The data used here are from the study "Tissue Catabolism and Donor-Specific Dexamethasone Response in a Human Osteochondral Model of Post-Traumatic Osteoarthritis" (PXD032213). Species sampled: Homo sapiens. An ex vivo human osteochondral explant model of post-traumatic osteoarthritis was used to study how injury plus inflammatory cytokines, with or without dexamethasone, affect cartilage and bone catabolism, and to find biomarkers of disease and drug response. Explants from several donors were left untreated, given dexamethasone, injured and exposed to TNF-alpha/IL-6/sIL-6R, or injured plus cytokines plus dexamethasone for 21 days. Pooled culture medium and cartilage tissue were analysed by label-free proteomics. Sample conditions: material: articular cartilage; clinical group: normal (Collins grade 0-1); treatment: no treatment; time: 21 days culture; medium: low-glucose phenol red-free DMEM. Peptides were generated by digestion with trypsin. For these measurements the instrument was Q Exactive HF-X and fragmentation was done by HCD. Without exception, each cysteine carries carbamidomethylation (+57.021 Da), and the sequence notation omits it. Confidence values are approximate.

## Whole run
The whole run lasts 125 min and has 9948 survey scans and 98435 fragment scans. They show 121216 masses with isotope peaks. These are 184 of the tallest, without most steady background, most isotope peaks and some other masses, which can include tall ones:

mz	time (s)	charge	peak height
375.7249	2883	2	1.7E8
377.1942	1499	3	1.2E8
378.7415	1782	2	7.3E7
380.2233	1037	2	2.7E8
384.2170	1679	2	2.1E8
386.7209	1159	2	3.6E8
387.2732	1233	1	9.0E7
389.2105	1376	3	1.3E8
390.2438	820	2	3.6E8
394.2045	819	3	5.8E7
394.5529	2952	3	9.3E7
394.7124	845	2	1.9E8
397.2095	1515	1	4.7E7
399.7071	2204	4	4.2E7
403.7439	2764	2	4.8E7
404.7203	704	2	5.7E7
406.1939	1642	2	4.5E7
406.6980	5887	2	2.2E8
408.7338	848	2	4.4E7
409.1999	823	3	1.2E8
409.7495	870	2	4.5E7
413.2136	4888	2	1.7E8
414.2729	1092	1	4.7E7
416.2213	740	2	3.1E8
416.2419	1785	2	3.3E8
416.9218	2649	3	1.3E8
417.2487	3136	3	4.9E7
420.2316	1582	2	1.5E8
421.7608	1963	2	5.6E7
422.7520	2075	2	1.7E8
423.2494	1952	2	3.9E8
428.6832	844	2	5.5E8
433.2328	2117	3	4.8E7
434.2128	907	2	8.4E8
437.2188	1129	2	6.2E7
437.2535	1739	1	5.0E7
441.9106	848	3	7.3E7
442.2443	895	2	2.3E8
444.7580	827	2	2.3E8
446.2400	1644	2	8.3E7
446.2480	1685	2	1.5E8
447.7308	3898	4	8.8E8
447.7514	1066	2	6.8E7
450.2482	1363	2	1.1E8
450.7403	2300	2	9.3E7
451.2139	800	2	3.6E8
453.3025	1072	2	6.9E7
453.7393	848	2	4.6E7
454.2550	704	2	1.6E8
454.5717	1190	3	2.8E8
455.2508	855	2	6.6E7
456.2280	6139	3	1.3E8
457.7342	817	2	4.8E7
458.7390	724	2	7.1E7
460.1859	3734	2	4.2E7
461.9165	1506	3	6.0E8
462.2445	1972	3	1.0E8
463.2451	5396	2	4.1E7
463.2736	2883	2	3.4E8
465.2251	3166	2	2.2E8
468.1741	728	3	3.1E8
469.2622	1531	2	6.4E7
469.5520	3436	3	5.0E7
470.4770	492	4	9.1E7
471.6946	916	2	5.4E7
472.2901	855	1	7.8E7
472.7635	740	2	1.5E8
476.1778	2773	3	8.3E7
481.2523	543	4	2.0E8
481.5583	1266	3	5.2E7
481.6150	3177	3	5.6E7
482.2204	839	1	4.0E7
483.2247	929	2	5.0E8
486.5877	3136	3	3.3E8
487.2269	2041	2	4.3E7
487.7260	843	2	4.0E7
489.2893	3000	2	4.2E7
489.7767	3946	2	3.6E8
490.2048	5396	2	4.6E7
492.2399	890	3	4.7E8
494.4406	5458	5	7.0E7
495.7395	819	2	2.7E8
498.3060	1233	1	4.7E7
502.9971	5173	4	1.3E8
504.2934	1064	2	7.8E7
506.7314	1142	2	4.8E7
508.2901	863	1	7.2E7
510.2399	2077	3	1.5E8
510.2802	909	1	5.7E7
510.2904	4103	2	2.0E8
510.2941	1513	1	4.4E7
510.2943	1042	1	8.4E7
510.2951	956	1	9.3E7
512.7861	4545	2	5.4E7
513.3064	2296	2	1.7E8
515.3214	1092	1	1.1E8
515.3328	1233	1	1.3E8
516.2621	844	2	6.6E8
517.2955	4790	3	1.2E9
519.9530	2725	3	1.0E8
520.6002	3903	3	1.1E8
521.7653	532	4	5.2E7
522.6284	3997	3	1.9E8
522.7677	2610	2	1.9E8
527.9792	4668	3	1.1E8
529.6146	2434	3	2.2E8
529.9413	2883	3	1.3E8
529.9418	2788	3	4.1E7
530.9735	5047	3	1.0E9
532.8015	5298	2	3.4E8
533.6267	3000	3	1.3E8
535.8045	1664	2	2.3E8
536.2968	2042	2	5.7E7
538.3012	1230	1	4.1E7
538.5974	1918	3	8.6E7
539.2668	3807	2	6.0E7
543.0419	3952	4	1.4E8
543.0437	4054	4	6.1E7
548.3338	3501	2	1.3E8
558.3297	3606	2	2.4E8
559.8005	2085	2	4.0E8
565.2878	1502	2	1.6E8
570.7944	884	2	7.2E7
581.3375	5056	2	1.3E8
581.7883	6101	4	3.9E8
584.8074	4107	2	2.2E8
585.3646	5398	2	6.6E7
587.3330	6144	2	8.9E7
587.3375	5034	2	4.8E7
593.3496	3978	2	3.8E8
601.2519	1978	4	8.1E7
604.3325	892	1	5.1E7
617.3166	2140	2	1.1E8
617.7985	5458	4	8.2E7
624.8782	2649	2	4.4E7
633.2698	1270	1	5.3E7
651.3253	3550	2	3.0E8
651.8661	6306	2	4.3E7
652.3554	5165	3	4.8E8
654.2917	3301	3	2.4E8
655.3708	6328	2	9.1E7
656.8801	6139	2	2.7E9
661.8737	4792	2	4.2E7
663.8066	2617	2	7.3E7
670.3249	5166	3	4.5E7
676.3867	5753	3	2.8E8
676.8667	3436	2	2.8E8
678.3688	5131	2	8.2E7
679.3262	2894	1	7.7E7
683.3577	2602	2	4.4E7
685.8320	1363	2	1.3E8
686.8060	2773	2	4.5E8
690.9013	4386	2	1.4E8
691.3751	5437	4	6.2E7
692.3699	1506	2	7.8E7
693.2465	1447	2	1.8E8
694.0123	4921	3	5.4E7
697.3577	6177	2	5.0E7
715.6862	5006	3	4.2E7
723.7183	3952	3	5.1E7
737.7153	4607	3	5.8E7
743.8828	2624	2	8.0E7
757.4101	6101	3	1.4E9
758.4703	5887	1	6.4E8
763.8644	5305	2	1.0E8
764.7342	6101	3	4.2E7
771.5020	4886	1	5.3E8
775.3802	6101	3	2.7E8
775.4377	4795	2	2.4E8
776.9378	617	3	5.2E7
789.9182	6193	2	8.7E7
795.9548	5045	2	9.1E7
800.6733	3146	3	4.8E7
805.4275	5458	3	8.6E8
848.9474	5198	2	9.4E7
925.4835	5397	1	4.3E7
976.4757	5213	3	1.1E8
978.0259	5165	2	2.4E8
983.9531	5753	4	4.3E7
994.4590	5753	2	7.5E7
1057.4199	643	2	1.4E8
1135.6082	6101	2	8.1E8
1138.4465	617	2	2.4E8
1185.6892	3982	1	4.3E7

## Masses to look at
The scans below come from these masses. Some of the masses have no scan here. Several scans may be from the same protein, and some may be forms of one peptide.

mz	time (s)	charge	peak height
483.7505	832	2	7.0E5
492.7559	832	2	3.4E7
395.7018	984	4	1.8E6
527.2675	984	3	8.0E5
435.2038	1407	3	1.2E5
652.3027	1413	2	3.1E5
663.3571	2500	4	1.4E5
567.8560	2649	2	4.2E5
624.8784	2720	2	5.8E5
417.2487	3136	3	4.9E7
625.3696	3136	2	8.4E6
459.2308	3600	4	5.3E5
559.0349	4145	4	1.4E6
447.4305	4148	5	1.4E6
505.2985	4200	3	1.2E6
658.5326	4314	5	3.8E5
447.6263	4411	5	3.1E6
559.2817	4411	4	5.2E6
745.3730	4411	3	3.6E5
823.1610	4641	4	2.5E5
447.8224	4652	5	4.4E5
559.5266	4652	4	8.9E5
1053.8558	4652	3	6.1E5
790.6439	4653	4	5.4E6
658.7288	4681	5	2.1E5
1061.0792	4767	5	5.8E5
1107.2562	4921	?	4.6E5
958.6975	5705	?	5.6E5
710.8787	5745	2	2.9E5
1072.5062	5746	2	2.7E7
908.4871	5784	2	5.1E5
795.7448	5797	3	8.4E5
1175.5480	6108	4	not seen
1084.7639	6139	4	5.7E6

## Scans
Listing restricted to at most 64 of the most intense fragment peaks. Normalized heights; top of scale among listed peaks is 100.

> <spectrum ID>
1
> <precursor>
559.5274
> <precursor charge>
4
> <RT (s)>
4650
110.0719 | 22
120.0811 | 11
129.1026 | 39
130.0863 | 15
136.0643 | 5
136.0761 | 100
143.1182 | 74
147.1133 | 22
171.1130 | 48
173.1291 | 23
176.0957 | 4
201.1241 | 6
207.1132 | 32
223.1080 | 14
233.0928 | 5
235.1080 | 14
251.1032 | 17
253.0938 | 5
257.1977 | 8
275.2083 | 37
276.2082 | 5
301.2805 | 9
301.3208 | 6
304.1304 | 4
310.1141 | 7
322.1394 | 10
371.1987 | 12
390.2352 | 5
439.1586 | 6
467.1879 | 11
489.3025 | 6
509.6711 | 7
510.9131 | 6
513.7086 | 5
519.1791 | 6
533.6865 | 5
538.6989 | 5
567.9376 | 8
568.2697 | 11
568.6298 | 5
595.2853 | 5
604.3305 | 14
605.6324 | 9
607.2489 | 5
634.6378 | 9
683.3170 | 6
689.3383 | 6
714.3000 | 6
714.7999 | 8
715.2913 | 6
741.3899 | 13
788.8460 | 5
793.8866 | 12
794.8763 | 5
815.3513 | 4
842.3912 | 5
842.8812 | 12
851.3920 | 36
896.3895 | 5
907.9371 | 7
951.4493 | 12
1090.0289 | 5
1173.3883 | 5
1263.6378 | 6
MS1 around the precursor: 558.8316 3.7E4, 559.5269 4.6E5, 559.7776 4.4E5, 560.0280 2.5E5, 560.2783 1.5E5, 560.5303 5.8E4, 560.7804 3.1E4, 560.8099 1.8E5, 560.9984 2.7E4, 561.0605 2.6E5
Ranked matches:
* VAYSLN(+0.98)GHEFDFIHDVN(+0.98)KK	0.98
Source protein: Lactadherin (MFGE8, Q08431)
Identified fragments: 147.1133 y1 | 275.2083 y2 | 390.2352 y3 | 489.3025 y4 | 604.3305 y5 | 741.3899 y6 | 371.1987 y6(2+) | 1263.6378 y10 | 793.8866 y13(2+) | 851.3920 y14(2+) | 567.9376 y14(3+) | 907.9371 y15(2+) | 605.6324 y15(3+) | 951.4493 y16(2+) | 634.6378 y16(3+) | 171.1130 b2 | 129.1026 y1-H2O | 130.0863 y1-NH3 | 257.1977 y2-H2O | 842.3912 y14-H2O(2+) | 842.8812 y14-NH3(2+) | 143.1182 a2 | 173.1291 SL-CO internal | 201.1241 SL internal | 207.1132 AY-CO internal | 223.1080 YS-CO internal | 233.0928 YS-H2O internal | 235.1080 AY internal | 251.1032 YS internal | 253.0938 HD internal | 304.1304 AYS-H2O internal | 310.1141 N(+0.98)GH internal | 322.1394 AYS internal | 439.1586 N(+0.98)GHE internal | 467.1879 HDVN(+0.98) internal | 110.0719 immonium H | 120.0811 immonium F | 136.0761 immonium Y | 568.2697 y14(3+) M+1

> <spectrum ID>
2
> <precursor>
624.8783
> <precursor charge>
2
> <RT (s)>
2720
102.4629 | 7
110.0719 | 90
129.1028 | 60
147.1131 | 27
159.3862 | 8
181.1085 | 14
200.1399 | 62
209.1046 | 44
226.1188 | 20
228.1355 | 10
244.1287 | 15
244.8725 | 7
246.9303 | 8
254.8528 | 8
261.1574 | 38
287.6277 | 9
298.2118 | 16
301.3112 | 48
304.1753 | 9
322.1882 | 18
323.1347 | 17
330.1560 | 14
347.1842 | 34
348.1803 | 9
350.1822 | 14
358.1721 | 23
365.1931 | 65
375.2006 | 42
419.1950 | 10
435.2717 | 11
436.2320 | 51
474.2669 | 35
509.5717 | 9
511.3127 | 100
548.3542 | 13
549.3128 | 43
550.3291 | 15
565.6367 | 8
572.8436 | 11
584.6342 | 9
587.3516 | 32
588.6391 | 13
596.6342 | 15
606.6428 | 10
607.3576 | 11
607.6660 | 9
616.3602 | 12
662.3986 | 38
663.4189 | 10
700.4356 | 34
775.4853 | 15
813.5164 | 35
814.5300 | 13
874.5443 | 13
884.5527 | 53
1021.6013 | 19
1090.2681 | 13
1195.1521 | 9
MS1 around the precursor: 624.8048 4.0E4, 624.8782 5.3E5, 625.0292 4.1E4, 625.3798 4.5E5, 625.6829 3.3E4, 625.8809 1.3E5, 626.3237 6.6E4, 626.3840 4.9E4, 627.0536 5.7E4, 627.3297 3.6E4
Ranked matches:
* NLHALILVNNK	0.99
Source protein: Decorin (DCN, P07585)
Identified fragments: 147.1131 y1 | 261.1574 y2 | 375.2006 y3 | 474.2669 y4 | 587.3516 y5 | 700.4356 y6 | 813.5164 y7 | 884.5527 y8 | 1021.6013 y9 | 511.3127 y9(2+) | 228.1355 b2 | 365.1931 b3 | 436.2320 b4 | 549.3128 b5 | 662.3986 b6 | 775.4853 b7 | 874.5443 b8 | 129.1028 y1-H2O | 244.1287 y2-NH3 | 358.1721 y3-NH3 | 347.1842 b3-H2O | 200.1399 a2 | 616.3602 precursor-NH3(2+) | 181.1085 HA-CO internal | 209.1046 HA internal | 298.2118 ALI internal | 322.1882 LHA internal | 435.2717 LHAL internal | 110.0719 immonium H

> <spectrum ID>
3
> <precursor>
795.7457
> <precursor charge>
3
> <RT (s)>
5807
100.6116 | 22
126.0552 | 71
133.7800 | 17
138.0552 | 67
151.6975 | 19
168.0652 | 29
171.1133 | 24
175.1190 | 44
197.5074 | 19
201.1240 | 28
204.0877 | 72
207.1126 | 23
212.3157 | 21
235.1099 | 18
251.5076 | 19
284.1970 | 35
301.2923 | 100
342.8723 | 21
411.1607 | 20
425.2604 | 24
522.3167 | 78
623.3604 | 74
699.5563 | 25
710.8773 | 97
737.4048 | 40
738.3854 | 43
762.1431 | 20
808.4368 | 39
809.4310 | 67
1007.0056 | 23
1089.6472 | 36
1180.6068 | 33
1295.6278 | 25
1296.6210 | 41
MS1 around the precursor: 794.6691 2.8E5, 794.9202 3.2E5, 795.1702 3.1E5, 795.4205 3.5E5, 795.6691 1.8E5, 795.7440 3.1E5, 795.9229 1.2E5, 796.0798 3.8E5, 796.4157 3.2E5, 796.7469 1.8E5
Ranked matches:
* LGLSFN(+0.98)SISAVDN(+0.98)GSLANTPHLR	0.50
* LGLSFN(+0.98)SISAVDNGSLAN(+0.98)TPHLR	0.20
* LGLSFNSISAVDN(+0.98)GSLAN(+0.98)TPHLR	0.10
* LGLSFNSISAVDNGSLAN(+0.98)TPHLR at M+1	0.05
* something unlisted	0.15
Source protein: Decorin (DCN, P07585)
Identified fragments, assuming the first: 175.1190 y1 | 425.2604 y3 | 522.3167 y4 | 623.3604 y5 | 737.4048 y6 | 808.4368 y7 | 1180.6068 y11 | 1295.6278 y12 | 171.1133 b2 | 284.1970 b3

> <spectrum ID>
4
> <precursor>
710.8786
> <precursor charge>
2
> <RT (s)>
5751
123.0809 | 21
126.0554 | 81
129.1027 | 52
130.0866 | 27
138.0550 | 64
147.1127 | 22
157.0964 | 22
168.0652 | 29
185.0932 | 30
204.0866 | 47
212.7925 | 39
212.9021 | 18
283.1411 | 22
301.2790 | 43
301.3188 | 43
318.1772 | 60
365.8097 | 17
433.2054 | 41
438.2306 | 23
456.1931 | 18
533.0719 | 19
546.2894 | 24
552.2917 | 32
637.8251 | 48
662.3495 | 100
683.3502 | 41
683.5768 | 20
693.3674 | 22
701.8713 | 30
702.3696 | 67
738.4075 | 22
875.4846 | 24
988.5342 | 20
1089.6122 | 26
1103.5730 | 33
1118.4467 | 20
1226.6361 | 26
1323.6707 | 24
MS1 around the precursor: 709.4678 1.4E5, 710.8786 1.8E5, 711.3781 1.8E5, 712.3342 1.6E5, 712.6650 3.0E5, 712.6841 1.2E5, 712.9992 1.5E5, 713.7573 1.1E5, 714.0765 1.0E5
Ranked matches:
* PPSLTELHLDGNK	0.99
Source protein: Decorin (DCN, P07585)
Identified fragments: 147.1127 y1 | 318.1772 y3 | 433.2054 y4 | 546.2894 y5 | 683.3502 y6 | 1226.6361 y11 | 662.3495 y12(2+) | 738.4075 b7 | 438.2306 b8(2+) | 988.5342 b9 | 1103.5730 b10 | 552.2917 b10(2+) | 637.8251 b12(2+) | 129.1027 y1-H2O | 130.0866 y1-NH3 | 701.8713 precursor-H2O(2+) | 702.3696 precursor-NH3(2+) | 157.0964 PS-CO internal | 185.0932 PS internal

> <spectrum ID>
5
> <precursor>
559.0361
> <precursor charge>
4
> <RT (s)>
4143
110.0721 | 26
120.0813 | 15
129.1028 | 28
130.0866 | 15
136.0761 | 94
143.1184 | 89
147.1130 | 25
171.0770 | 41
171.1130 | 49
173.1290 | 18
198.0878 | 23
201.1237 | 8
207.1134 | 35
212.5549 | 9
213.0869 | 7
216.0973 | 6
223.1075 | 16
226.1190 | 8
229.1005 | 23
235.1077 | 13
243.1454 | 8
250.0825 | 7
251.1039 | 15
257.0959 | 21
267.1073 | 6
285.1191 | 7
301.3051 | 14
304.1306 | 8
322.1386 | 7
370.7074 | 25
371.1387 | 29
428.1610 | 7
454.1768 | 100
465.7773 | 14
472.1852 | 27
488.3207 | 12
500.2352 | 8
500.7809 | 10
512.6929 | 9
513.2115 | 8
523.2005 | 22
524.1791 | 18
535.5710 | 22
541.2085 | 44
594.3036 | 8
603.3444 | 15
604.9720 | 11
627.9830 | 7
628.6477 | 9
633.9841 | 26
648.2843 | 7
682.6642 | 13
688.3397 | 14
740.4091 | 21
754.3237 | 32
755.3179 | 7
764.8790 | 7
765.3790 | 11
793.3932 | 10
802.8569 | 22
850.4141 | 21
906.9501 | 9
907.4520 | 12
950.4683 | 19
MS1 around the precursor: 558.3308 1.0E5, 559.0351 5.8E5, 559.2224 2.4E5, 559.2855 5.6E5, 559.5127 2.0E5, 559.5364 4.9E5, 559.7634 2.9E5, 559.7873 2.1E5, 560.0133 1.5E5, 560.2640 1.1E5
Against scan 1, this peptide measures about 1.97 Da lighter. The peaks in common include that scan's b2 and y1. Moved by the same mass, divided by the ion's charge: scan 1's y14(2+) to 850.4141, y15(2+) to 906.9501, y15(3+) to 604.9720, y16(2+) to 950.4683, y16(3+) to 633.9841.
Ranked matches:
* VAYSLNGHEFDFIHDVNKK	0.99
Source protein: Lactadherin (MFGE8, Q08431)
Identified fragments: 147.1130 y1 | 488.3207 y4 | 603.3444 y5 | 740.4091 y6 | 370.7074 y6(2+) | 500.7809 y8(2+) | 764.8790 y12(2+) | 793.3932 y13(2+) | 850.4141 y14(2+) | 906.9501 y15(2+) | 604.9720 y15(3+) | 950.4683 y16(2+) | 633.9841 y16(3+) | 688.3397 y17(3+) | 171.1130 b2 | 129.1028 y1-H2O | 130.0866 y1-NH3 | 143.1184 a2 | 173.1290 SL-CO internal | 201.1237 SL internal | 207.1134 AY-CO internal | 223.1075 YS-CO internal | 235.1077 AY internal | 243.1454 NK internal | 251.1039 YS internal | 267.1073 HE internal | 304.1306 AYS-H2O internal | 322.1386 AYS internal | 110.0721 immonium H | 120.0813 immonium F | 136.0761 immonium Y | 765.3790 y12(2+) M+1 | 907.4520 y15(2+) M+1

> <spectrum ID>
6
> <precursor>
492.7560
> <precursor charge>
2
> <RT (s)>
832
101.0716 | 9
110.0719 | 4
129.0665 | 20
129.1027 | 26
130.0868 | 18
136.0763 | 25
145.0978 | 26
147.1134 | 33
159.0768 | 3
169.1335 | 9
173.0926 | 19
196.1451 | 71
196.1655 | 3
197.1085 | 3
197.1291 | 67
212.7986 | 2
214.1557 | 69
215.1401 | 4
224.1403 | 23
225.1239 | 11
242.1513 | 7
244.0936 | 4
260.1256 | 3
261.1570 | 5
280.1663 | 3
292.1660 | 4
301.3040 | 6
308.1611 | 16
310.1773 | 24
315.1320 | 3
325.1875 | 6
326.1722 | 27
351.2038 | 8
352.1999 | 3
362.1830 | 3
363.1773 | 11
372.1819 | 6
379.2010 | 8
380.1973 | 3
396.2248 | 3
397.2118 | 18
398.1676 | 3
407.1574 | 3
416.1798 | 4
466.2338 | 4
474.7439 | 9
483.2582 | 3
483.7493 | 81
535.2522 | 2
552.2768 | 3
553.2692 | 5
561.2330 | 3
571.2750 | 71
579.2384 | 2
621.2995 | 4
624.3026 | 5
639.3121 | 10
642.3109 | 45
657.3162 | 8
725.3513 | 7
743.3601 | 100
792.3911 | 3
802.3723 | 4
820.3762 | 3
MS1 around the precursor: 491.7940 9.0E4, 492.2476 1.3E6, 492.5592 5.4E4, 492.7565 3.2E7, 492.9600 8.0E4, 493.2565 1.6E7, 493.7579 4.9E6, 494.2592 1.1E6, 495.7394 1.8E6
Ranked matches:
* QITASSSYK	0.99
Source protein: Lactadherin (MFGE8, Q08431)
Identified fragments: 147.1134 y1 | 310.1773 y2 | 397.2118 y3 | 571.2750 y5 | 642.3109 y6 | 743.3601 y7 | 372.1819 y7(2+) | 242.1513 b2 | 129.1027 y1-H2O | 130.0868 y1-NH3 | 292.1660 y2-H2O | 379.2010 y3-H2O | 466.2338 y4-H2O | 553.2692 y5-H2O | 624.3026 y6-H2O | 725.3513 y7-H2O | 363.1773 y7-H2O(2+) | 224.1403 b2-H2O | 225.1239 b2-NH3 | 325.1875 b3-H2O | 326.1722 b3-NH3 | 396.2248 b4-H2O | 483.2582 b5-H2O | 657.3162 b7-H2O | 101.0716 a1 | 214.1557 a2 | 483.7493 precursor-H2O(2+) | 145.0978 TA-CO internal | 159.0768 AS internal | 173.0926 TA internal | 197.1291 IT-H2O internal | 215.1401 IT internal | 260.1256 TAS internal | 136.0763 immonium Y

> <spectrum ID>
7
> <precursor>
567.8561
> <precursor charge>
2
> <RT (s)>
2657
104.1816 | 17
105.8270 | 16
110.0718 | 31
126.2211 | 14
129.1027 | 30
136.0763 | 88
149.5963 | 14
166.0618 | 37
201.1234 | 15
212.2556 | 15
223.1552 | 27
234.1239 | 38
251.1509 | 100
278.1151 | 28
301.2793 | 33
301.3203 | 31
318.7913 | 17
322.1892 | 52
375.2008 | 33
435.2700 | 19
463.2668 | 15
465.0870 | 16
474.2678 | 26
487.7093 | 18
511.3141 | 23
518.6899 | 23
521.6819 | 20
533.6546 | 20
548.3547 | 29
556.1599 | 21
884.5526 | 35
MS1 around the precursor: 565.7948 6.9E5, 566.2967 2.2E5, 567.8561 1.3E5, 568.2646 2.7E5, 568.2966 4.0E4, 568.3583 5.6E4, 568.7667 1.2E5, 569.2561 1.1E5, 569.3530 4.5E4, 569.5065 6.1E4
Relative to scan 2, this peptide measures about 114.04 Da lighter. Shared peaks include scan 2's y3, y4, y8 and y9(2+). Shifted by that mass: scan 2's b3 to 251.1509 (b2 here), b4 to 322.1892 (b3 here), b5 to 435.2700 (b4 here), b6 to 548.3547 (b5 here).
Ranked matches:
* LHALILVNNK	0.99
Source protein: Decorin (DCN, P07585)
Identified fragments: 375.2008 y3 | 474.2678 y4 | 884.5526 y8 | 511.3141 y9(2+) | 251.1509 b2 | 322.1892 b3 | 435.2700 b4 | 548.3547 b5 | 129.1027 y1-H2O | 223.1552 a2 | 110.0718 immonium H

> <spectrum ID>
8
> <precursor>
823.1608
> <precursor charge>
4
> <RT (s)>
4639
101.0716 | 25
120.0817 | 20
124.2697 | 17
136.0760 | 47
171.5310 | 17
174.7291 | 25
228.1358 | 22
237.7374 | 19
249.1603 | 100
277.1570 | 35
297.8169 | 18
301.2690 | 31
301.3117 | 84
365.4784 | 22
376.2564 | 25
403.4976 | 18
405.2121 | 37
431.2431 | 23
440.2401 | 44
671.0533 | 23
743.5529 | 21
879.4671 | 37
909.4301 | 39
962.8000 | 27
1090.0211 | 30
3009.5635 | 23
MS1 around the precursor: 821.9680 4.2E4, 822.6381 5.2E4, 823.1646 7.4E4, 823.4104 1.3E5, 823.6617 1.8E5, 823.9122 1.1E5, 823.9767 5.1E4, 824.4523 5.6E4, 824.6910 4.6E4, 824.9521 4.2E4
Ranked matches:
* YIQVVYLHNNNISVVGSSDFCPPGHN(+0.98)TKK at M+1	0.15
* YIQVVYLHNN(+0.98)NISVVGSSDFCPPGHN(+0.98)TKK	0.15
* YIQVVYLHN(+0.98)NNISVVGSSDFCPPGHN(+0.98)TKK	0.15
* YIQVVYLHNNN(+0.98)ISVVGSSDFCPPGHN(+0.98)TKK	0.10
* something unlisted	0.45
Source protein: Decorin (DCN, P07585), if the peptide is right
Identified fragments, assuming the first: 376.2564 y3 | 879.4671 y8 | 440.2401 y8(2+) | 909.4301 y17(2+) | 277.1570 b2 | 405.2121 b3 | 249.1603 a2 | 228.1358 QV internal | 101.0716 immonium Q | 120.0817 immonium F | 136.0760 immonium Y

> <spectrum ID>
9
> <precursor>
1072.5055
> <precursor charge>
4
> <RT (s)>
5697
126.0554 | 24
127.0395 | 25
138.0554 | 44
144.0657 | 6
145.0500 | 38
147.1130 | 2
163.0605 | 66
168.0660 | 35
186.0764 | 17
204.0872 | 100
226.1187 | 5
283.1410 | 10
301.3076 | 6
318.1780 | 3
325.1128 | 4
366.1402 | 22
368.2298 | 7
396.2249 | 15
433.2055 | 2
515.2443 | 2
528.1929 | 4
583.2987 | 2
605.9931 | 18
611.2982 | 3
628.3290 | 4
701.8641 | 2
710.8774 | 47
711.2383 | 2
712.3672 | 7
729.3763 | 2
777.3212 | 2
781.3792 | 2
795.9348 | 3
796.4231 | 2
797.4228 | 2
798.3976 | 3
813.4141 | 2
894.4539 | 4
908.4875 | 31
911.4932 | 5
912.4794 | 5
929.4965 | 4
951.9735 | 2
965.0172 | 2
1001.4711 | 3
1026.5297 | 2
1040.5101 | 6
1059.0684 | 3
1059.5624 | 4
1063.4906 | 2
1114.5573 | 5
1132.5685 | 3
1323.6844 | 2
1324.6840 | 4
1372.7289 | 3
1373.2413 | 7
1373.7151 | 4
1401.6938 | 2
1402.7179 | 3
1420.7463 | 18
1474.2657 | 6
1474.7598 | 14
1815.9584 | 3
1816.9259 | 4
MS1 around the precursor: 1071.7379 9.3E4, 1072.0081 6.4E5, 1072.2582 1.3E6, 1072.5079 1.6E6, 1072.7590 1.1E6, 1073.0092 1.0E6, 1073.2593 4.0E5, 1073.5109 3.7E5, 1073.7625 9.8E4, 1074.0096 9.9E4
Ranked matches:
* IADTNITSIPQGLPPSLTELHLDGNK, glycosylated (about 1541 Da of glycan, composition uncertain), taking the precursor as the M+2 isotope peak	0.90
Source protein: Decorin (DCN, P07585)
Identified fragments: 147.1130 y1 | 318.1780 y3 | 433.2055 y4 | 796.4231 y7 | 1323.6844 y12 | 1420.7463 y13 | 710.8774 y13(2+) | 795.9348 y15(2+) | 1815.9584 y17 | 908.4875 y17(2+) | 605.9931 y17(3+) | 965.0172 y18(2+) | 1059.0684 y20(2+) | 515.2443 b5 | 628.3290 b6 | 729.3763 b7 | 929.4965 b9 | 1402.7179 y13-H2O | 701.8641 y13-H2O(2+) | 611.2982 b6-NH3 | 798.3976 b8-H2O | 911.4932 b9-H2O | 912.4794 b9-NH3 | 138.0554 HexNAc fragment | 144.0657 HexNAc fragment | 168.0660 HexNAc-2H2O | 186.0764 HexNAc-H2O | 204.0872 HexNAc | 366.1402 HexHexNAc | 528.1929 Hex2HexNAc | 1372.7289 Y0(2+) | 1474.2657 Y1(2+) | 226.1187 PQ internal | 283.1410 PQG internal | 396.2249 IPQG internal | 797.4228 y7 M+1 | 1059.5624 y20(2+) M+1 | 1324.6840 y12 M+1 | 1373.2413 Y0(2+) M+1 | 1474.7598 Y1(2+) M+1

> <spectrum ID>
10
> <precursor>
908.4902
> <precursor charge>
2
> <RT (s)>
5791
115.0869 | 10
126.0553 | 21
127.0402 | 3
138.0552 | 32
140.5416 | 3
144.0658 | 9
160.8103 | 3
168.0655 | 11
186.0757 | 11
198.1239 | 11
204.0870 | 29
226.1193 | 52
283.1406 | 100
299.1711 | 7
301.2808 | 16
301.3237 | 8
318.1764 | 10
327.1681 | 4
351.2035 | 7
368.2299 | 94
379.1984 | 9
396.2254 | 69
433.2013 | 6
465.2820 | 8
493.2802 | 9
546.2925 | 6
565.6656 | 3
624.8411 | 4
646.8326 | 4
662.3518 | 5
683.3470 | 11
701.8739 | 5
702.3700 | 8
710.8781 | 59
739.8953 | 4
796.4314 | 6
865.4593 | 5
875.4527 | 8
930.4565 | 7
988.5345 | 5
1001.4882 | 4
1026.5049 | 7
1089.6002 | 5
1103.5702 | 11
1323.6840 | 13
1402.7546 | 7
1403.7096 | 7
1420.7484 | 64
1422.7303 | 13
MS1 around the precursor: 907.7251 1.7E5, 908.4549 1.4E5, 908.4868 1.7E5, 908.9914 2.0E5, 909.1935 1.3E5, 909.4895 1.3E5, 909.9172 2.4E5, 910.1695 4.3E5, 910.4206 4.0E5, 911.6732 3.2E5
Against scan 4, this peptide measures about 395.22 Da heavier. Recurring here: that scan's y3, y4, y5, y6 and y12(2+).
Ranked matches:
* PQGLPPSLTELHLDGNK	0.99
Source protein: Decorin (DCN, P07585)
Identified fragments: 318.1764 y3 | 433.2013 y4 | 546.2925 y5 | 683.3470 y6 | 796.4314 y7 | 1323.6840 y12 | 662.3518 y12(2+) | 1420.7484 y13 | 710.8781 y13(2+) | 226.1193 b2 | 283.1406 b3 | 396.2254 b4 | 493.2802 b5 | 1402.7546 y13-H2O | 1403.7096 y13-NH3 | 701.8739 y13-H2O(2+) | 702.3700 y13-NH3(2+) | 379.1984 b4-NH3 | 198.1239 a2 | 368.2299 a4 | 465.2820 a5 | 299.1711 QGL internal

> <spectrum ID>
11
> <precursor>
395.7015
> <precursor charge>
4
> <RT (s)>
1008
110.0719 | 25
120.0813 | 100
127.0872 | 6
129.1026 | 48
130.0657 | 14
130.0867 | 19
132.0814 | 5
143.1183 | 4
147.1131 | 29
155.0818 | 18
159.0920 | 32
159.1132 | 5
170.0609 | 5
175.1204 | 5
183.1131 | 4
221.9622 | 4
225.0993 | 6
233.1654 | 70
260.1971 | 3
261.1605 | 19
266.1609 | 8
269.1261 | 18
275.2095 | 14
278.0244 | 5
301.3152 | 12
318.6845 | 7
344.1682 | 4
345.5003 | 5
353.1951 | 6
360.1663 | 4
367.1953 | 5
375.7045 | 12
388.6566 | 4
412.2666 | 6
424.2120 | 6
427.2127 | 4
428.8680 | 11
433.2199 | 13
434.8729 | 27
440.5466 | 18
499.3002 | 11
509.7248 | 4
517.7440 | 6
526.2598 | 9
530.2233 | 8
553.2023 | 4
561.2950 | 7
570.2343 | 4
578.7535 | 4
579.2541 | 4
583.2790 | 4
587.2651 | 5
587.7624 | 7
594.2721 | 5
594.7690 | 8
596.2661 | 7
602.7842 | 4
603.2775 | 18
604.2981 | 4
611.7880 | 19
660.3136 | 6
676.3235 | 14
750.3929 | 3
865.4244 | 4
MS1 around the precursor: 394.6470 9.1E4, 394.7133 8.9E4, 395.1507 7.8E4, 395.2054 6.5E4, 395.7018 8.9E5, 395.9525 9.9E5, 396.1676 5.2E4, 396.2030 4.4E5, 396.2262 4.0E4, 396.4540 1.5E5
Ranked matches:
* IFPGNWDNHSHKK	0.99
Source protein: Lactadherin (MFGE8, Q08431)
Identified fragments: 147.1131 y1 | 275.2095 y2 | 412.2666 y3 | 499.3002 y4 | 318.6845 y5(2+) | 750.3929 y6 | 375.7045 y6(2+) | 865.4244 y7 | 433.2199 y7(2+) | 526.2598 y8(2+) | 583.2790 y9(2+) | 611.7880 y10(2+) | 660.3136 y11(2+) | 440.5466 y11(3+) | 261.1605 b2 | 129.1026 y1-H2O | 130.0867 y1-NH3 | 367.1953 y6-NH3(2+) | 424.2120 y7-H2O(2+) | 517.7440 y8-NH3(2+) | 602.7842 y10-H2O(2+) | 603.2775 y10-NH3(2+) | 233.1654 a2 | 127.0872 PG-CO internal | 155.0818 PG internal | 225.0993 HS internal | 266.1609 HK internal | 269.1261 PGN internal | 353.1951 SHK internal | 570.2343 PGNWD internal | 110.0719 immonium H | 120.0813 immonium F | 159.0920 immonium W

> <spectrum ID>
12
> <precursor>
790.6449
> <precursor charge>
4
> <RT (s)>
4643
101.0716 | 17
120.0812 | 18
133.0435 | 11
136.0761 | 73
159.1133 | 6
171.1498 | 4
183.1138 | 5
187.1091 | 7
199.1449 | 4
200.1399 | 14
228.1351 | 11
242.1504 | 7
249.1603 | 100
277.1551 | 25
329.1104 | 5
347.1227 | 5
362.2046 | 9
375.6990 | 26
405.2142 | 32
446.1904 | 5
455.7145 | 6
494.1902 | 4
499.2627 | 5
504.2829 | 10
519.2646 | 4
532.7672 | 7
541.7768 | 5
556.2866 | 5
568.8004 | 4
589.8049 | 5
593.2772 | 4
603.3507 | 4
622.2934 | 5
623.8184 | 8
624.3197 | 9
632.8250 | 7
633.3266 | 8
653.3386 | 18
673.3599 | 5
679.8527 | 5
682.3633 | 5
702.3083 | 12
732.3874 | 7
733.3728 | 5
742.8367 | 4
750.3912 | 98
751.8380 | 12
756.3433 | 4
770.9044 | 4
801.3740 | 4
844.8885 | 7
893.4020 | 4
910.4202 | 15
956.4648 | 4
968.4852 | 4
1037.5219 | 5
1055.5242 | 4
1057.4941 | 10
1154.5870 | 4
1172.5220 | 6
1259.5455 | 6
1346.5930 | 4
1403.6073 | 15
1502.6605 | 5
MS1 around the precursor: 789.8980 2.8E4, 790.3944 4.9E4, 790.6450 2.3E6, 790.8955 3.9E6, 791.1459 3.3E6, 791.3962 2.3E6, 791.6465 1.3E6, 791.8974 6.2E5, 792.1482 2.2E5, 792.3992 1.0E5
Ranked matches:
* YIQVVYLHNNNISVVGSSDFCPPGHNTK	0.99
Source protein: Decorin (DCN, P07585)
Identified fragments: 362.2046 y3 | 499.2627 y4 | 556.2866 y5 | 653.3386 y6 | 750.3912 y7 | 375.6990 y7(2+) | 910.4202 y8 | 455.7145 y8(2+) | 1057.4941 y9 | 1172.5220 y10 | 1259.5455 y11 | 1346.5930 y12 | 1403.6073 y13 | 702.3083 y13(2+) | 1502.6605 y14 | 751.8380 y14(2+) | 801.3740 y15(2+) | 844.8885 y16(2+) | 277.1551 b2 | 405.2142 b3 | 504.2829 b4 | 603.3507 b5 | 679.8527 b11(2+) | 732.3874 y7-H2O | 733.3728 y7-NH3 | 893.4020 y8-NH3 | 742.8367 y14-H2O(2+) | 770.9044 b13-H2O(2+) | 249.1603 a2 | 159.1133 SV-CO internal | 171.1498 VV-CO internal | 187.1091 SV internal | 199.1449 VV internal | 200.1399 QV-CO internal | 228.1351 QV internal | 242.1504 IQ internal | 347.1227 GSSD internal | 101.0716 immonium Q | 120.0812 immonium F | 133.0435 immonium C(cam) | 136.0761 immonium Y

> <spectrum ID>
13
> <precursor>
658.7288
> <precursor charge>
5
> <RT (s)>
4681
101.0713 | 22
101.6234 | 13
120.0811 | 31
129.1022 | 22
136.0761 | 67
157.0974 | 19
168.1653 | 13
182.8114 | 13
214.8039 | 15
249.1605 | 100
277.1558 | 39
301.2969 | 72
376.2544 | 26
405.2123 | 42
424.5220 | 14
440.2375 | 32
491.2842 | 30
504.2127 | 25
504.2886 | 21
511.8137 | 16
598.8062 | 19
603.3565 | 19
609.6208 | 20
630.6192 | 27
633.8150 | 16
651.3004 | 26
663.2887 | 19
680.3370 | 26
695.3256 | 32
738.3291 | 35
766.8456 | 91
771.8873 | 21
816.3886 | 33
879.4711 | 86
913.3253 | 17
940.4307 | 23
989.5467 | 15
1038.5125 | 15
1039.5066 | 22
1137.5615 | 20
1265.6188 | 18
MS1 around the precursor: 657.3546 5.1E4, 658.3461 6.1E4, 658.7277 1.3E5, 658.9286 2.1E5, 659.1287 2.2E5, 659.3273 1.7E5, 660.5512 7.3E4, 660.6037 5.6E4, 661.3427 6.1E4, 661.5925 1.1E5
Ranked matches:
* YIQVVYLHN(+0.98)NNISVVGSSDFCPPGHN(+0.98)TKK	0.35
* YIQVVYLHNNN(+0.98)ISVVGSSDFCPPGHN(+0.98)TKK	0.30
* YIQVVYLHNN(+0.98)NISVVGSSDFCPPGHN(+0.98)TKK	0.25
* something unlisted	0.10
The peaks do not settle the modification site.
Source protein: Decorin (DCN, P07585)
Identified fragments, assuming the first: 376.2544 y3 | 491.2842 y4 | 879.4711 y8 | 440.2375 y8(2+) | 1039.5066 y9 | 651.3004 y11(2+) | 738.3291 y13(2+) | 766.8456 y14(2+) | 816.3886 y15(2+) | 277.1558 b2 | 405.2123 b3 | 504.2886 b4 | 603.3565 b5 | 680.3370 b11(2+) | 129.1022 y1-H2O | 771.8873 b13-NH3(2+) | 249.1605 a2 | 157.0974 VG internal | 101.0713 immonium Q | 120.0811 immonium F | 136.0761 immonium Y

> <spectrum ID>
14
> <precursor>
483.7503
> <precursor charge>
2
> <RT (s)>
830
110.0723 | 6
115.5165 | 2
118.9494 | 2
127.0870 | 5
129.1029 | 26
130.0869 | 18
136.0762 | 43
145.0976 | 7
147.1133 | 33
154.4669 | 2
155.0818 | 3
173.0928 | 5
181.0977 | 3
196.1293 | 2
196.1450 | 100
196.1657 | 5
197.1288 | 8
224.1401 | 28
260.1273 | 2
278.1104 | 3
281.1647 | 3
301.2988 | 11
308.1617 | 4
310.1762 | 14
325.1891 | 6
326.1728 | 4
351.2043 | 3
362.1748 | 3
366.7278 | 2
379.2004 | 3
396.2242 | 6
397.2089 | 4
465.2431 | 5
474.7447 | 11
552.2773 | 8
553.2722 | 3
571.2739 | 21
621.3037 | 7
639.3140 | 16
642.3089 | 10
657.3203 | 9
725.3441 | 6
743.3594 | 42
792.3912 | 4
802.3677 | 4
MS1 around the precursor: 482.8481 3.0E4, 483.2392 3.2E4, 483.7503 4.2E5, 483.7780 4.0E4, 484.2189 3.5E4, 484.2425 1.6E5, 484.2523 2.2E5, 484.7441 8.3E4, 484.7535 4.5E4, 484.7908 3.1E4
Ranked matches: no reliable match

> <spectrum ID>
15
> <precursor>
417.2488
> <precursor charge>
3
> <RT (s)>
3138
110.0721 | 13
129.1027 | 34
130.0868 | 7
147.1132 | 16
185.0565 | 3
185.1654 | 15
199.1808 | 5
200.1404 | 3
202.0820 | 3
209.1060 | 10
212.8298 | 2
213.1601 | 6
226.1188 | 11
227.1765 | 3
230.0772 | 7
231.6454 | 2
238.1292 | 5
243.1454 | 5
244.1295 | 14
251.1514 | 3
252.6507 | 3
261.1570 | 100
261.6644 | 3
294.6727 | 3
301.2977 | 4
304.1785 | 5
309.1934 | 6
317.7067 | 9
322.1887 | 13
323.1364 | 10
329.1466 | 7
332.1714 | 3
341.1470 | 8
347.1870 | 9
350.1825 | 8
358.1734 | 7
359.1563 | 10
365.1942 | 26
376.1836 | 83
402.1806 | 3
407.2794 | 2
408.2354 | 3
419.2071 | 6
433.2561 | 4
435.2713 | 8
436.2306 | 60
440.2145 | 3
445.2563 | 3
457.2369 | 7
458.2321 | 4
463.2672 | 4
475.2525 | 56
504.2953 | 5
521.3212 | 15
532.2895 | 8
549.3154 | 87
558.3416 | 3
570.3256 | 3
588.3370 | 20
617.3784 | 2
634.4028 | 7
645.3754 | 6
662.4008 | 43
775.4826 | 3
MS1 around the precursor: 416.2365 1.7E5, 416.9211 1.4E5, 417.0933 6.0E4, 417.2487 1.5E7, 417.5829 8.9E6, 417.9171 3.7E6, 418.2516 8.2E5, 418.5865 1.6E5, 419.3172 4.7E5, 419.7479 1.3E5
Against scan 2, this peptide measures about 0.98 Da heavier. The peaks in common include that scan's b3, b4, b5, b6, b7, y1 and y2. Moved by the same mass: scan 2's y3 to 376.1836, y4 to 475.2525, y5 to 588.3370.
Ranked matches:
* NLHALILVN(+0.98)NK	0.99
Source protein: Decorin (DCN, P07585)
Identified fragments: 147.1132 y1 | 261.1570 y2 | 376.1836 y3 | 475.2525 y4 | 238.1292 y4(2+) | 588.3370 y5 | 294.6727 y5(2+) | 365.1942 b3 | 436.2306 b4 | 549.3154 b5 | 662.4008 b6 | 775.4826 b7 | 129.1027 y1-H2O | 130.0868 y1-NH3 | 243.1454 y2-H2O | 244.1295 y2-NH3 | 358.1734 y3-H2O | 359.1563 y3-NH3 | 347.1870 b3-H2O | 419.2071 b4-NH3 | 532.2895 b5-NH3 | 645.3754 b6-NH3 | 200.1404 a2 | 408.2354 a4 | 521.3212 a5 | 634.4028 a6 | 185.1654 LV-CO internal | 199.1808 LI-CO internal | 202.0820 N(+0.98)N-CO internal | 209.1060 HA internal | 213.1601 LV internal | 227.1765 LI internal | 230.0772 N(+0.98)N internal | 251.1514 LH internal | 322.1887 LHA internal | 329.1466 VN(+0.98)N internal | 435.2713 LHAL internal | 110.0721 immonium H

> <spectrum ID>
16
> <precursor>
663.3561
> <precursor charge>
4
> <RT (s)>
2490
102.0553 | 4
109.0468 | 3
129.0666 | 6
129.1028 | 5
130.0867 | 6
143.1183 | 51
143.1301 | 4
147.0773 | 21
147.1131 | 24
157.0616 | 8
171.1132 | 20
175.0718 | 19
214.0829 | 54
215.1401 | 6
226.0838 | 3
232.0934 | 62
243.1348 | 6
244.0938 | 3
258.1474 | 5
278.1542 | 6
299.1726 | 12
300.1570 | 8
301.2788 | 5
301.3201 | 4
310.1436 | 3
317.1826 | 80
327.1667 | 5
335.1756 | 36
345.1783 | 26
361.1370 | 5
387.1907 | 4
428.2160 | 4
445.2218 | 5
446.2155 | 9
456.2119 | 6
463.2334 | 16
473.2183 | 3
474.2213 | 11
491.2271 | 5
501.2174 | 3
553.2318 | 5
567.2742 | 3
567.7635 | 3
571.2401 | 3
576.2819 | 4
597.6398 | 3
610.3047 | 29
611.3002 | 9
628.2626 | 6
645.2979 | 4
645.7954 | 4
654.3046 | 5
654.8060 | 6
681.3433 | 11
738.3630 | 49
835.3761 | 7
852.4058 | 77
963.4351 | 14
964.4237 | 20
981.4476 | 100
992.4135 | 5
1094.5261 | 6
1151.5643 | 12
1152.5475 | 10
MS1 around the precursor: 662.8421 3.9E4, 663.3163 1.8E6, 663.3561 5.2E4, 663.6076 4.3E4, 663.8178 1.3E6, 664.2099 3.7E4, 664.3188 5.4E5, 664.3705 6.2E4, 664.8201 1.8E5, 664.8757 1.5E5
Ranked matches:
* MIVIELGTNP(+15.99)LKSSGIENGAFQGMK	0.65
* M(+15.99)IVIELGTNPLKSSGIENGAFQGMK	0.25
The peaks do not settle the modification site.
Source protein: Decorin (DCN, P07585)
Identified fragments, assuming the first: 147.1131 y1 | 278.1542 y2 | 335.1756 y3 | 463.2334 y4 | 610.3047 y5 | 681.3433 y6 | 738.3630 y7 | 852.4058 y8 | 981.4476 y9 | 491.2271 y9(2+) | 1094.5261 y10 | 1151.5643 y11 | 576.2819 y11(2+) | 129.1028 y1-H2O | 130.0867 y1-NH3 | 445.2218 y4-H2O | 835.3761 y8-NH3 | 963.4351 y9-H2O | 964.4237 y9-NH3 | 567.2742 y11-H2O(2+) | 567.7635 y11-NH3(2+) | 654.3046 y13-H2O(2+) | 654.8060 y13-NH3(2+) | 129.0666 GA internal | 143.1183 LG-CO internal | 147.0773 SS-CO internal | 157.0616 SS-H2O internal | 171.1132 LG internal | 175.0718 SS internal | 214.0829 SSG-H2O internal | 215.1401 IE-CO internal | 226.0838 EN-H2O internal | 232.0934 SSG internal | 243.1348 IE internal | 244.0938 EN internal | 258.1474 SGI internal | 300.1570 ELG internal | 345.1783 SSGI internal | 387.1907 SGIE internal | 102.0553 immonium E

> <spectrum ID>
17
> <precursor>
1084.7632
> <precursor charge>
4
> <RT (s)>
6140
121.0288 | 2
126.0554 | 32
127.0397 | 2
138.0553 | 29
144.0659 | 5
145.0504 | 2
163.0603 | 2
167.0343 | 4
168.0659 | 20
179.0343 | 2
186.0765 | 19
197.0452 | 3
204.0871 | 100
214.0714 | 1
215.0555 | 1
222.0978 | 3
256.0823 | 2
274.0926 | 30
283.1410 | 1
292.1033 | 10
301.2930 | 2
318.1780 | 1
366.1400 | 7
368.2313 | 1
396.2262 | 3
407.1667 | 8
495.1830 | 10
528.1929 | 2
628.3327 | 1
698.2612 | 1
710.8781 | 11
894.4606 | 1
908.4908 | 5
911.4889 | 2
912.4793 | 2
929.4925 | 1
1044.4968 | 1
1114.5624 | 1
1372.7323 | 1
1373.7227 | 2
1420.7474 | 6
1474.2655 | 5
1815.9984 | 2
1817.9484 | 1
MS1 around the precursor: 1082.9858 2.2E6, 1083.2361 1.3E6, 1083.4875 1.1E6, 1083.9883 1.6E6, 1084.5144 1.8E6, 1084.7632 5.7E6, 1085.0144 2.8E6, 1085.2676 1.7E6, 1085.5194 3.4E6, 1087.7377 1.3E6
Ranked matches: unassigned

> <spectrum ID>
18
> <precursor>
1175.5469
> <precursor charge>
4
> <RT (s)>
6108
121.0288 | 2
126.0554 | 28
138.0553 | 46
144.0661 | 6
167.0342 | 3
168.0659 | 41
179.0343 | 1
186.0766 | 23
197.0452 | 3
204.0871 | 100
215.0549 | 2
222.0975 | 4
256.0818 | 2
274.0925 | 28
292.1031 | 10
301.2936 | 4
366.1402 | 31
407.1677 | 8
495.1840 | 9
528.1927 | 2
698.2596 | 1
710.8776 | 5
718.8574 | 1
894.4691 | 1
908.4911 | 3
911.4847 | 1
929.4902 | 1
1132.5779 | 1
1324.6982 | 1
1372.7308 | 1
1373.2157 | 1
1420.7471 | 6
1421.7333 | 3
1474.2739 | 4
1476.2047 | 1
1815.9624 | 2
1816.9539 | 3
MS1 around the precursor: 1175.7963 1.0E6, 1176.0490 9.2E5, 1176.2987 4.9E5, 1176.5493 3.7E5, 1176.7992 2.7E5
Ranked matches: no peptide assigned

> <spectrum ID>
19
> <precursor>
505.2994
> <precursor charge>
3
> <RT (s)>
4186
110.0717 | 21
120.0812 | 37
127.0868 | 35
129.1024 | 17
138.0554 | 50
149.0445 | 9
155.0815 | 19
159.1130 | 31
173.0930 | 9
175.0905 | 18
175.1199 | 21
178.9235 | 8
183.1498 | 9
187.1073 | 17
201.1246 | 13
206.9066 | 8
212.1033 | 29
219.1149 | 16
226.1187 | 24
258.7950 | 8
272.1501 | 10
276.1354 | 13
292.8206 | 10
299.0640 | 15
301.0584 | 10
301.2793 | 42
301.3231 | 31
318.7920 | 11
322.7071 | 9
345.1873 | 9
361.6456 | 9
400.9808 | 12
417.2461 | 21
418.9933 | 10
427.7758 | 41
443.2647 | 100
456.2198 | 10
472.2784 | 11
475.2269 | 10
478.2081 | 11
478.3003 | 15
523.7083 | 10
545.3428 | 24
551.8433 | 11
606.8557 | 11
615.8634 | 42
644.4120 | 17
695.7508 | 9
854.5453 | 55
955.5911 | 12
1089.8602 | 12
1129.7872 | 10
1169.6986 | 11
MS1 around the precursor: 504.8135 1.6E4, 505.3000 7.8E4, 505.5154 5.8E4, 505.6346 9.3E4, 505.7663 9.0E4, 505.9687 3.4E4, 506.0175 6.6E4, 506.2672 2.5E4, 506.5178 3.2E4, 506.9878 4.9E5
Ranked matches:
* VSPGAFTPLVKLER	0.99
Source protein: Decorin (DCN, P07585)
Identified fragments: 175.1199 y1 | 417.2461 y3 | 545.3428 y4 | 644.4120 y5 | 322.7071 y5(2+) | 854.5453 y7 | 427.7758 y7(2+) | 955.5911 y8 | 478.3003 y8(2+) | 615.8634 y11(2+) | 443.2647 y12(3+) | 187.1073 b2 | 606.8557 y11-H2O(2+) | 159.1130 a2 | 226.1187 PGA internal | 276.1354 GAF internal | 120.0812 immonium F

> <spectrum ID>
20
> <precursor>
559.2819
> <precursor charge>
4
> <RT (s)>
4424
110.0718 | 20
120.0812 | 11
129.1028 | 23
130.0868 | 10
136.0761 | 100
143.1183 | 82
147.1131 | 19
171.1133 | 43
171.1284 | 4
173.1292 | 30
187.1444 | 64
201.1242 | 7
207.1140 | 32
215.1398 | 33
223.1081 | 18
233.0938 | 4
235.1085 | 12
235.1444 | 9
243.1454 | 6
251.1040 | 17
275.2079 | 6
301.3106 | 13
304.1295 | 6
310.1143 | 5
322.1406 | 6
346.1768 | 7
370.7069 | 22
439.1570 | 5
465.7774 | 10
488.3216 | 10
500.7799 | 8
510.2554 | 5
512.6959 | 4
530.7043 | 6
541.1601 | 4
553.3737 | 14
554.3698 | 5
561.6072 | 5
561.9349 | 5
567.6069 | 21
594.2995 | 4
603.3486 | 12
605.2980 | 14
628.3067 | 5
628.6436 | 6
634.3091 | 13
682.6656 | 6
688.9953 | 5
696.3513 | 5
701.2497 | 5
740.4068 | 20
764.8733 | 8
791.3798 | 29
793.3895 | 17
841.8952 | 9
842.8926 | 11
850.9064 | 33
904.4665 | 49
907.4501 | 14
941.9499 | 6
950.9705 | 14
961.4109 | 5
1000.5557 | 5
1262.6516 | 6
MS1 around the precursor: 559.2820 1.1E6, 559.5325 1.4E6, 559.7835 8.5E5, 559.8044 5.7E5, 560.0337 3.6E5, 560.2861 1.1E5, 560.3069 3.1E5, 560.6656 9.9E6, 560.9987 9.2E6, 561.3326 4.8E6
Compared with scan 1, this peptide measures about 0.98 Da lighter. Recurring here: scan 1's b2, y1 and y2. Shifted by that mass, divided by the ion's charge: scan 1's y4 to 488.3216, y5 to 603.3486, y6 to 740.4068, y6(2+) to 370.7069, y10 to 1262.6516.
Ranked matches:
* VAYSLN(+0.98)GHEFDFIHDVNKK	0.98
Source protein: Lactadherin (MFGE8, Q08431)
Identified fragments: 147.1131 y1 | 275.2079 y2 | 488.3216 y4 | 603.3486 y5 | 740.4068 y6 | 370.7069 y6(2+) | 1000.5557 y8 | 500.7799 y8(2+) | 1262.6516 y10 | 696.3513 y11(2+) | 764.8733 y12(2+) | 510.2554 y12(3+) | 793.3895 y13(2+) | 850.9064 y14(2+) | 567.6069 y14(3+) | 907.4501 y15(2+) | 605.2980 y15(3+) | 950.9705 y16(2+) | 634.3091 y16(3+) | 171.1133 b2 | 129.1028 y1-H2O | 130.0868 y1-NH3 | 841.8952 y14-H2O(2+) | 941.9499 y16-H2O(2+) | 143.1183 a2 | 173.1292 SL-CO internal | 201.1242 SL internal | 207.1140 AY-CO internal | 223.1081 YS-CO internal | 233.0938 YS-H2O internal | 235.1085 AY internal | 243.1454 NK internal | 251.1040 YS internal | 304.1295 AYS-H2O internal | 310.1143 N(+0.98)GH internal | 322.1406 AYS internal | 439.1570 N(+0.98)GHE internal | 110.0718 immonium H | 120.0812 immonium F | 136.0761 immonium Y

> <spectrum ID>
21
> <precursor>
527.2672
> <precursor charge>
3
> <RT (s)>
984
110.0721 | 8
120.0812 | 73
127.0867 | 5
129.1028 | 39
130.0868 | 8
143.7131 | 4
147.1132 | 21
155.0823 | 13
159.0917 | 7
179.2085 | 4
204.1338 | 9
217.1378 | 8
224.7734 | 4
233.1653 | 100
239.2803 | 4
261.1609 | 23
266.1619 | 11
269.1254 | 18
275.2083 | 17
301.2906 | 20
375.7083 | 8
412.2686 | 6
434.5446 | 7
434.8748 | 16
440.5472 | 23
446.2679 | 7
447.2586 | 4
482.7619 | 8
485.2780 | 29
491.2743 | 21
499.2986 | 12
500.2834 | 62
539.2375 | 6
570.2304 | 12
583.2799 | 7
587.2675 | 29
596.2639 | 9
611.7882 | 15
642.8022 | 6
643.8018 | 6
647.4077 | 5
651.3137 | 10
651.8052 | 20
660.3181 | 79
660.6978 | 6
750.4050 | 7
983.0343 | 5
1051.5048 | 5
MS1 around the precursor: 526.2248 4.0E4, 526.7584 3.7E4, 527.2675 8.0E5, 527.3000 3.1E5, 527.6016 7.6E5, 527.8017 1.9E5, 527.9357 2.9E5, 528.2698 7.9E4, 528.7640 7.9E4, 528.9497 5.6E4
The same neutral mass as scan 11, in a different charge state and at about the same time. Shared peaks include that scan's y3, y4, y6, y6(2+), y9(2+), y10(2+), y11(2+) and y11(3+).
Ranked matches:
* IFPGNWDNHSHKK	0.99
Source protein: Lactadherin (MFGE8, Q08431)
Identified fragments: 147.1132 y1 | 275.2083 y2 | 412.2686 y3 | 499.2986 y4 | 750.4050 y6 | 375.7083 y6(2+) | 1051.5048 y8 | 583.2799 y9(2+) | 611.7882 y10(2+) | 660.3181 y11(2+) | 440.5472 y11(3+) | 261.1609 b2 | 129.1028 y1-H2O | 130.0868 y1-NH3 | 651.3137 y11-H2O(2+) | 651.8052 y11-NH3(2+) | 233.1653 a2 | 127.0867 PG-CO internal | 155.0823 PG internal | 266.1619 HK internal | 269.1254 PGN internal | 570.2304 PGNWD internal | 110.0721 immonium H | 120.0812 immonium F | 159.0917 immonium W

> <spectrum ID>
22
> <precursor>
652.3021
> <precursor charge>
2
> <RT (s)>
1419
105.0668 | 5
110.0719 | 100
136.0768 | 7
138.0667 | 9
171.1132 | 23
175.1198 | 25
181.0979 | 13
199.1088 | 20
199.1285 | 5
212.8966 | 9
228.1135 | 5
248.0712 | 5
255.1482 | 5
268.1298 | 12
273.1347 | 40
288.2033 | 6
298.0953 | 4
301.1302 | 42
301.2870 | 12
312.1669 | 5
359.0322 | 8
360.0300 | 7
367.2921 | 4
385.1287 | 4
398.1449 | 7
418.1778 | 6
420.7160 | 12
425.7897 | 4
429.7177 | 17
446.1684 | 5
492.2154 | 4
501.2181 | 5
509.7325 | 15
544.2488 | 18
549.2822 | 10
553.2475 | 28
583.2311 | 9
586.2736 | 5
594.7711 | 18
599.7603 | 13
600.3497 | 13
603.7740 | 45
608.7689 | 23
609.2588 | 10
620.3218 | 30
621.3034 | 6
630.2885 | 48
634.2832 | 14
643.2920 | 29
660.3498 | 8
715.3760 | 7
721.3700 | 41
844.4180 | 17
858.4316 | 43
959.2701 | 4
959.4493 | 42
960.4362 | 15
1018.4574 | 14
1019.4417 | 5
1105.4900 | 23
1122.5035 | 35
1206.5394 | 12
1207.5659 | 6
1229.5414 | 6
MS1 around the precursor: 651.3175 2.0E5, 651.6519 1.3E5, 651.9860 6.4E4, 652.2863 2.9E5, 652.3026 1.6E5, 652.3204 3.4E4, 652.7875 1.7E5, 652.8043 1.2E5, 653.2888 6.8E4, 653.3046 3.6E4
Ranked matches:
* PTSCHTACTLR	0.99
Source protein: Lactadherin (MFGE8, Q08431)
Identified fragments: 175.1198 y1 | 288.2033 y2 | 549.2822 y4 | 620.3218 y5 | 721.3700 y6 | 858.4316 y7 | 429.7177 y7(2+) | 1018.4574 y8 | 509.7325 y8(2+) | 1105.4900 y9 | 553.2475 y9(2+) | 1206.5394 y10 | 603.7740 y10(2+) | 199.1088 b2 | 446.1684 b4 | 583.2311 b5 | 420.7160 y7-H2O(2+) | 501.2181 y8-NH3(2+) | 544.2488 y9-H2O(2+) | 594.7711 y10-H2O(2+) | 181.0979 b2-H2O | 268.1298 b3-H2O | 171.1132 a2 | 418.1778 a4 | 643.2920 precursor-H2O(2+) | 248.0712 SC internal | 298.0953 CH internal | 385.1287 SCH internal | 110.0719 immonium H

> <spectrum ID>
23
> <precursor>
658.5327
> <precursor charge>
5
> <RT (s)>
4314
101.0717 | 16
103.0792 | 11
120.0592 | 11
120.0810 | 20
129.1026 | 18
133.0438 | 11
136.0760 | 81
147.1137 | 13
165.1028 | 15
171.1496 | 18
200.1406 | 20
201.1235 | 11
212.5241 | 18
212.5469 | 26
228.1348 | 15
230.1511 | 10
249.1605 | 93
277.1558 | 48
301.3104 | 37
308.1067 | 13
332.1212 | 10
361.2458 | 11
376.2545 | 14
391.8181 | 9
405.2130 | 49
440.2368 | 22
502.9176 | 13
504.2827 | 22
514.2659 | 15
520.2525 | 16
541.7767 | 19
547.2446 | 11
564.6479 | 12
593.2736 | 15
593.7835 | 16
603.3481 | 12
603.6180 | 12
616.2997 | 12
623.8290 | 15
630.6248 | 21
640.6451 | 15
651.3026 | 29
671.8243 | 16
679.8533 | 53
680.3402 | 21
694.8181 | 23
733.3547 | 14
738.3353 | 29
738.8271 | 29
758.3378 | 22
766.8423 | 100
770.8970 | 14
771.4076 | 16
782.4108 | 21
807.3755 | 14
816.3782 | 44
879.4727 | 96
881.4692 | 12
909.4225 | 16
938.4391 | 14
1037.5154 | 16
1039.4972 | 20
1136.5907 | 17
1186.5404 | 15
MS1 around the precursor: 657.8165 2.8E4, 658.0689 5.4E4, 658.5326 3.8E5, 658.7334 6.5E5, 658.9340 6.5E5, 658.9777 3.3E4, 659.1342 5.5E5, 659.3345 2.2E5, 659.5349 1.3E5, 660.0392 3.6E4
Relative to scan 12, this peptide measures about 129.08 Da heavier. The peaks in common include that scan's b2, b3, b4, b5 and b11(2+). Shifted by that mass, divided by the ion's charge: that scan's y6 to 782.4108 (y7 here), y7 to 879.4727 (y8 here), y7(2+) to 440.2368 (y8(2+) here), y8 to 1039.4972 (y9 here), y8(2+) to 520.2525 (y9(2+) here).
Ranked matches:
* YIQVVYLHNNNISVVGSSDFCPPGHN(+0.98)TKK	0.95
Source protein: Decorin (DCN, P07585)
Identified fragments: 147.1137 y1 | 376.2545 y3 | 782.4108 y7 | 879.4727 y8 | 440.2368 y8(2+) | 1039.4972 y9 | 520.2525 y9(2+) | 593.7835 y10(2+) | 651.3026 y11(2+) | 694.8181 y12(2+) | 738.3353 y13(2+) | 766.8423 y14(2+) | 816.3782 y15(2+) | 909.4225 y17(2+) | 277.1558 b2 | 405.2130 b3 | 504.2827 b4 | 603.3481 b5 | 679.8533 b11(2+) | 129.1026 y1-H2O | 758.3378 y14-NH3(2+) | 807.3755 y15-H2O(2+) | 770.8970 b13-H2O(2+) | 249.1605 a2 | 200.1406 QV-CO internal | 201.1235 IS internal | 228.1348 QV internal | 230.1511 TK internal | 308.1067 FC internal | 101.0717 immonium Q | 120.0810 immonium F | 133.0438 immonium C(cam) | 136.0760 immonium Y

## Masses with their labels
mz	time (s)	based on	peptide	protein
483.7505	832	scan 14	no label	-
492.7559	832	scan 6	QITASSSYK	MFGE8
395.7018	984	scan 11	IFPGNWDNHSHKK	MFGE8
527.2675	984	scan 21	IFPGNWDNHSHKK	MFGE8
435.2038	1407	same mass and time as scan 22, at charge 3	PTSCHTACTLR	MFGE8
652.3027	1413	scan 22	PTSCHTACTLR	MFGE8
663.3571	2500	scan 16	MIVIELGTNP(+15.99)LKSSGIENGAFQGMK (site uncertain)	DCN
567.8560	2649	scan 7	LHALILVNNK	DCN
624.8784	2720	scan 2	NLHALILVNNK	DCN
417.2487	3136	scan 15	NLHALILVN(+0.98)NK	DCN
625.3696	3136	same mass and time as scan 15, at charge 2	NLHALILVN(+0.98)NK	DCN
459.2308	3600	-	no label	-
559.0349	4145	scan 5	VAYSLNGHEFDFIHDVNKK	MFGE8
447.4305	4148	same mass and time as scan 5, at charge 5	VAYSLNGHEFDFIHDVNKK	MFGE8
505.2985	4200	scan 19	VSPGAFTPLVKLER	DCN
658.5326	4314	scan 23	YIQVVYLHNNNISVVGSSDFCPPGHN(+0.98)TKK	DCN
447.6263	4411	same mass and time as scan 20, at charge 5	VAYSLN(+0.98)GHEFDFIHDVNKK	MFGE8
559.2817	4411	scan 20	VAYSLN(+0.98)GHEFDFIHDVNKK	MFGE8
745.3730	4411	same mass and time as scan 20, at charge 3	VAYSLN(+0.98)GHEFDFIHDVNKK	MFGE8
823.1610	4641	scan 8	YIQVVYLHNNNISVVGSSDFCPPGHN(+0.98)TKK at M+1 (only a guess)	DCN, if the peptide is right
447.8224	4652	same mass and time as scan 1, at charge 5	VAYSLN(+0.98)GHEFDFIHDVN(+0.98)KK	MFGE8
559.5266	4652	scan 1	VAYSLN(+0.98)GHEFDFIHDVN(+0.98)KK	MFGE8
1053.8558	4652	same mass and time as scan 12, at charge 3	YIQVVYLHNNNISVVGSSDFCPPGHNTK	DCN
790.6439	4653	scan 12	YIQVVYLHNNNISVVGSSDFCPPGHNTK	DCN
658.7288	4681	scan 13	YIQVVYLHN(+0.98)NNISVVGSSDFCPPGHN(+0.98)TKK (site uncertain)	DCN
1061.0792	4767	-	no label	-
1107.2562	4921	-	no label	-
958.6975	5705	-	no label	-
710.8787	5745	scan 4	PPSLTELHLDGNK	DCN
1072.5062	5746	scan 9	IADTNITSIPQGLPPSLTELHLDGNK with an N-glycan of about 1541 Da, composition not settled, taking the precursor as the M+2 isotope peak	DCN
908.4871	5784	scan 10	PQGLPPSLTELHLDGNK	DCN
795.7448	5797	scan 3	LGLSFN(+0.98)SISAVDN(+0.98)GSLANTPHLR (modification uncertain)	DCN
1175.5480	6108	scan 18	no label	-
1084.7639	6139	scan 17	no label	-

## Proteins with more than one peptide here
- Scans 1, 5, 6, 11, 20, 21 and 22: 4 peptides of Lactadherin (MFGE8, Q08431). These scans cover residues 160-178, 209-219, 245-253 and 343-355 of its 387 residues.
- Scans 2, 3, 4, 7, 9, 10, 12, 13, 15, 16, 19 and 23: 10 peptides of Decorin (DCN, P07585). These scans cover residues 106-116, 120-133, 176-200, 207-232, 250-272 and 293-321 of its 359 residues. Scan 8 may belong here too.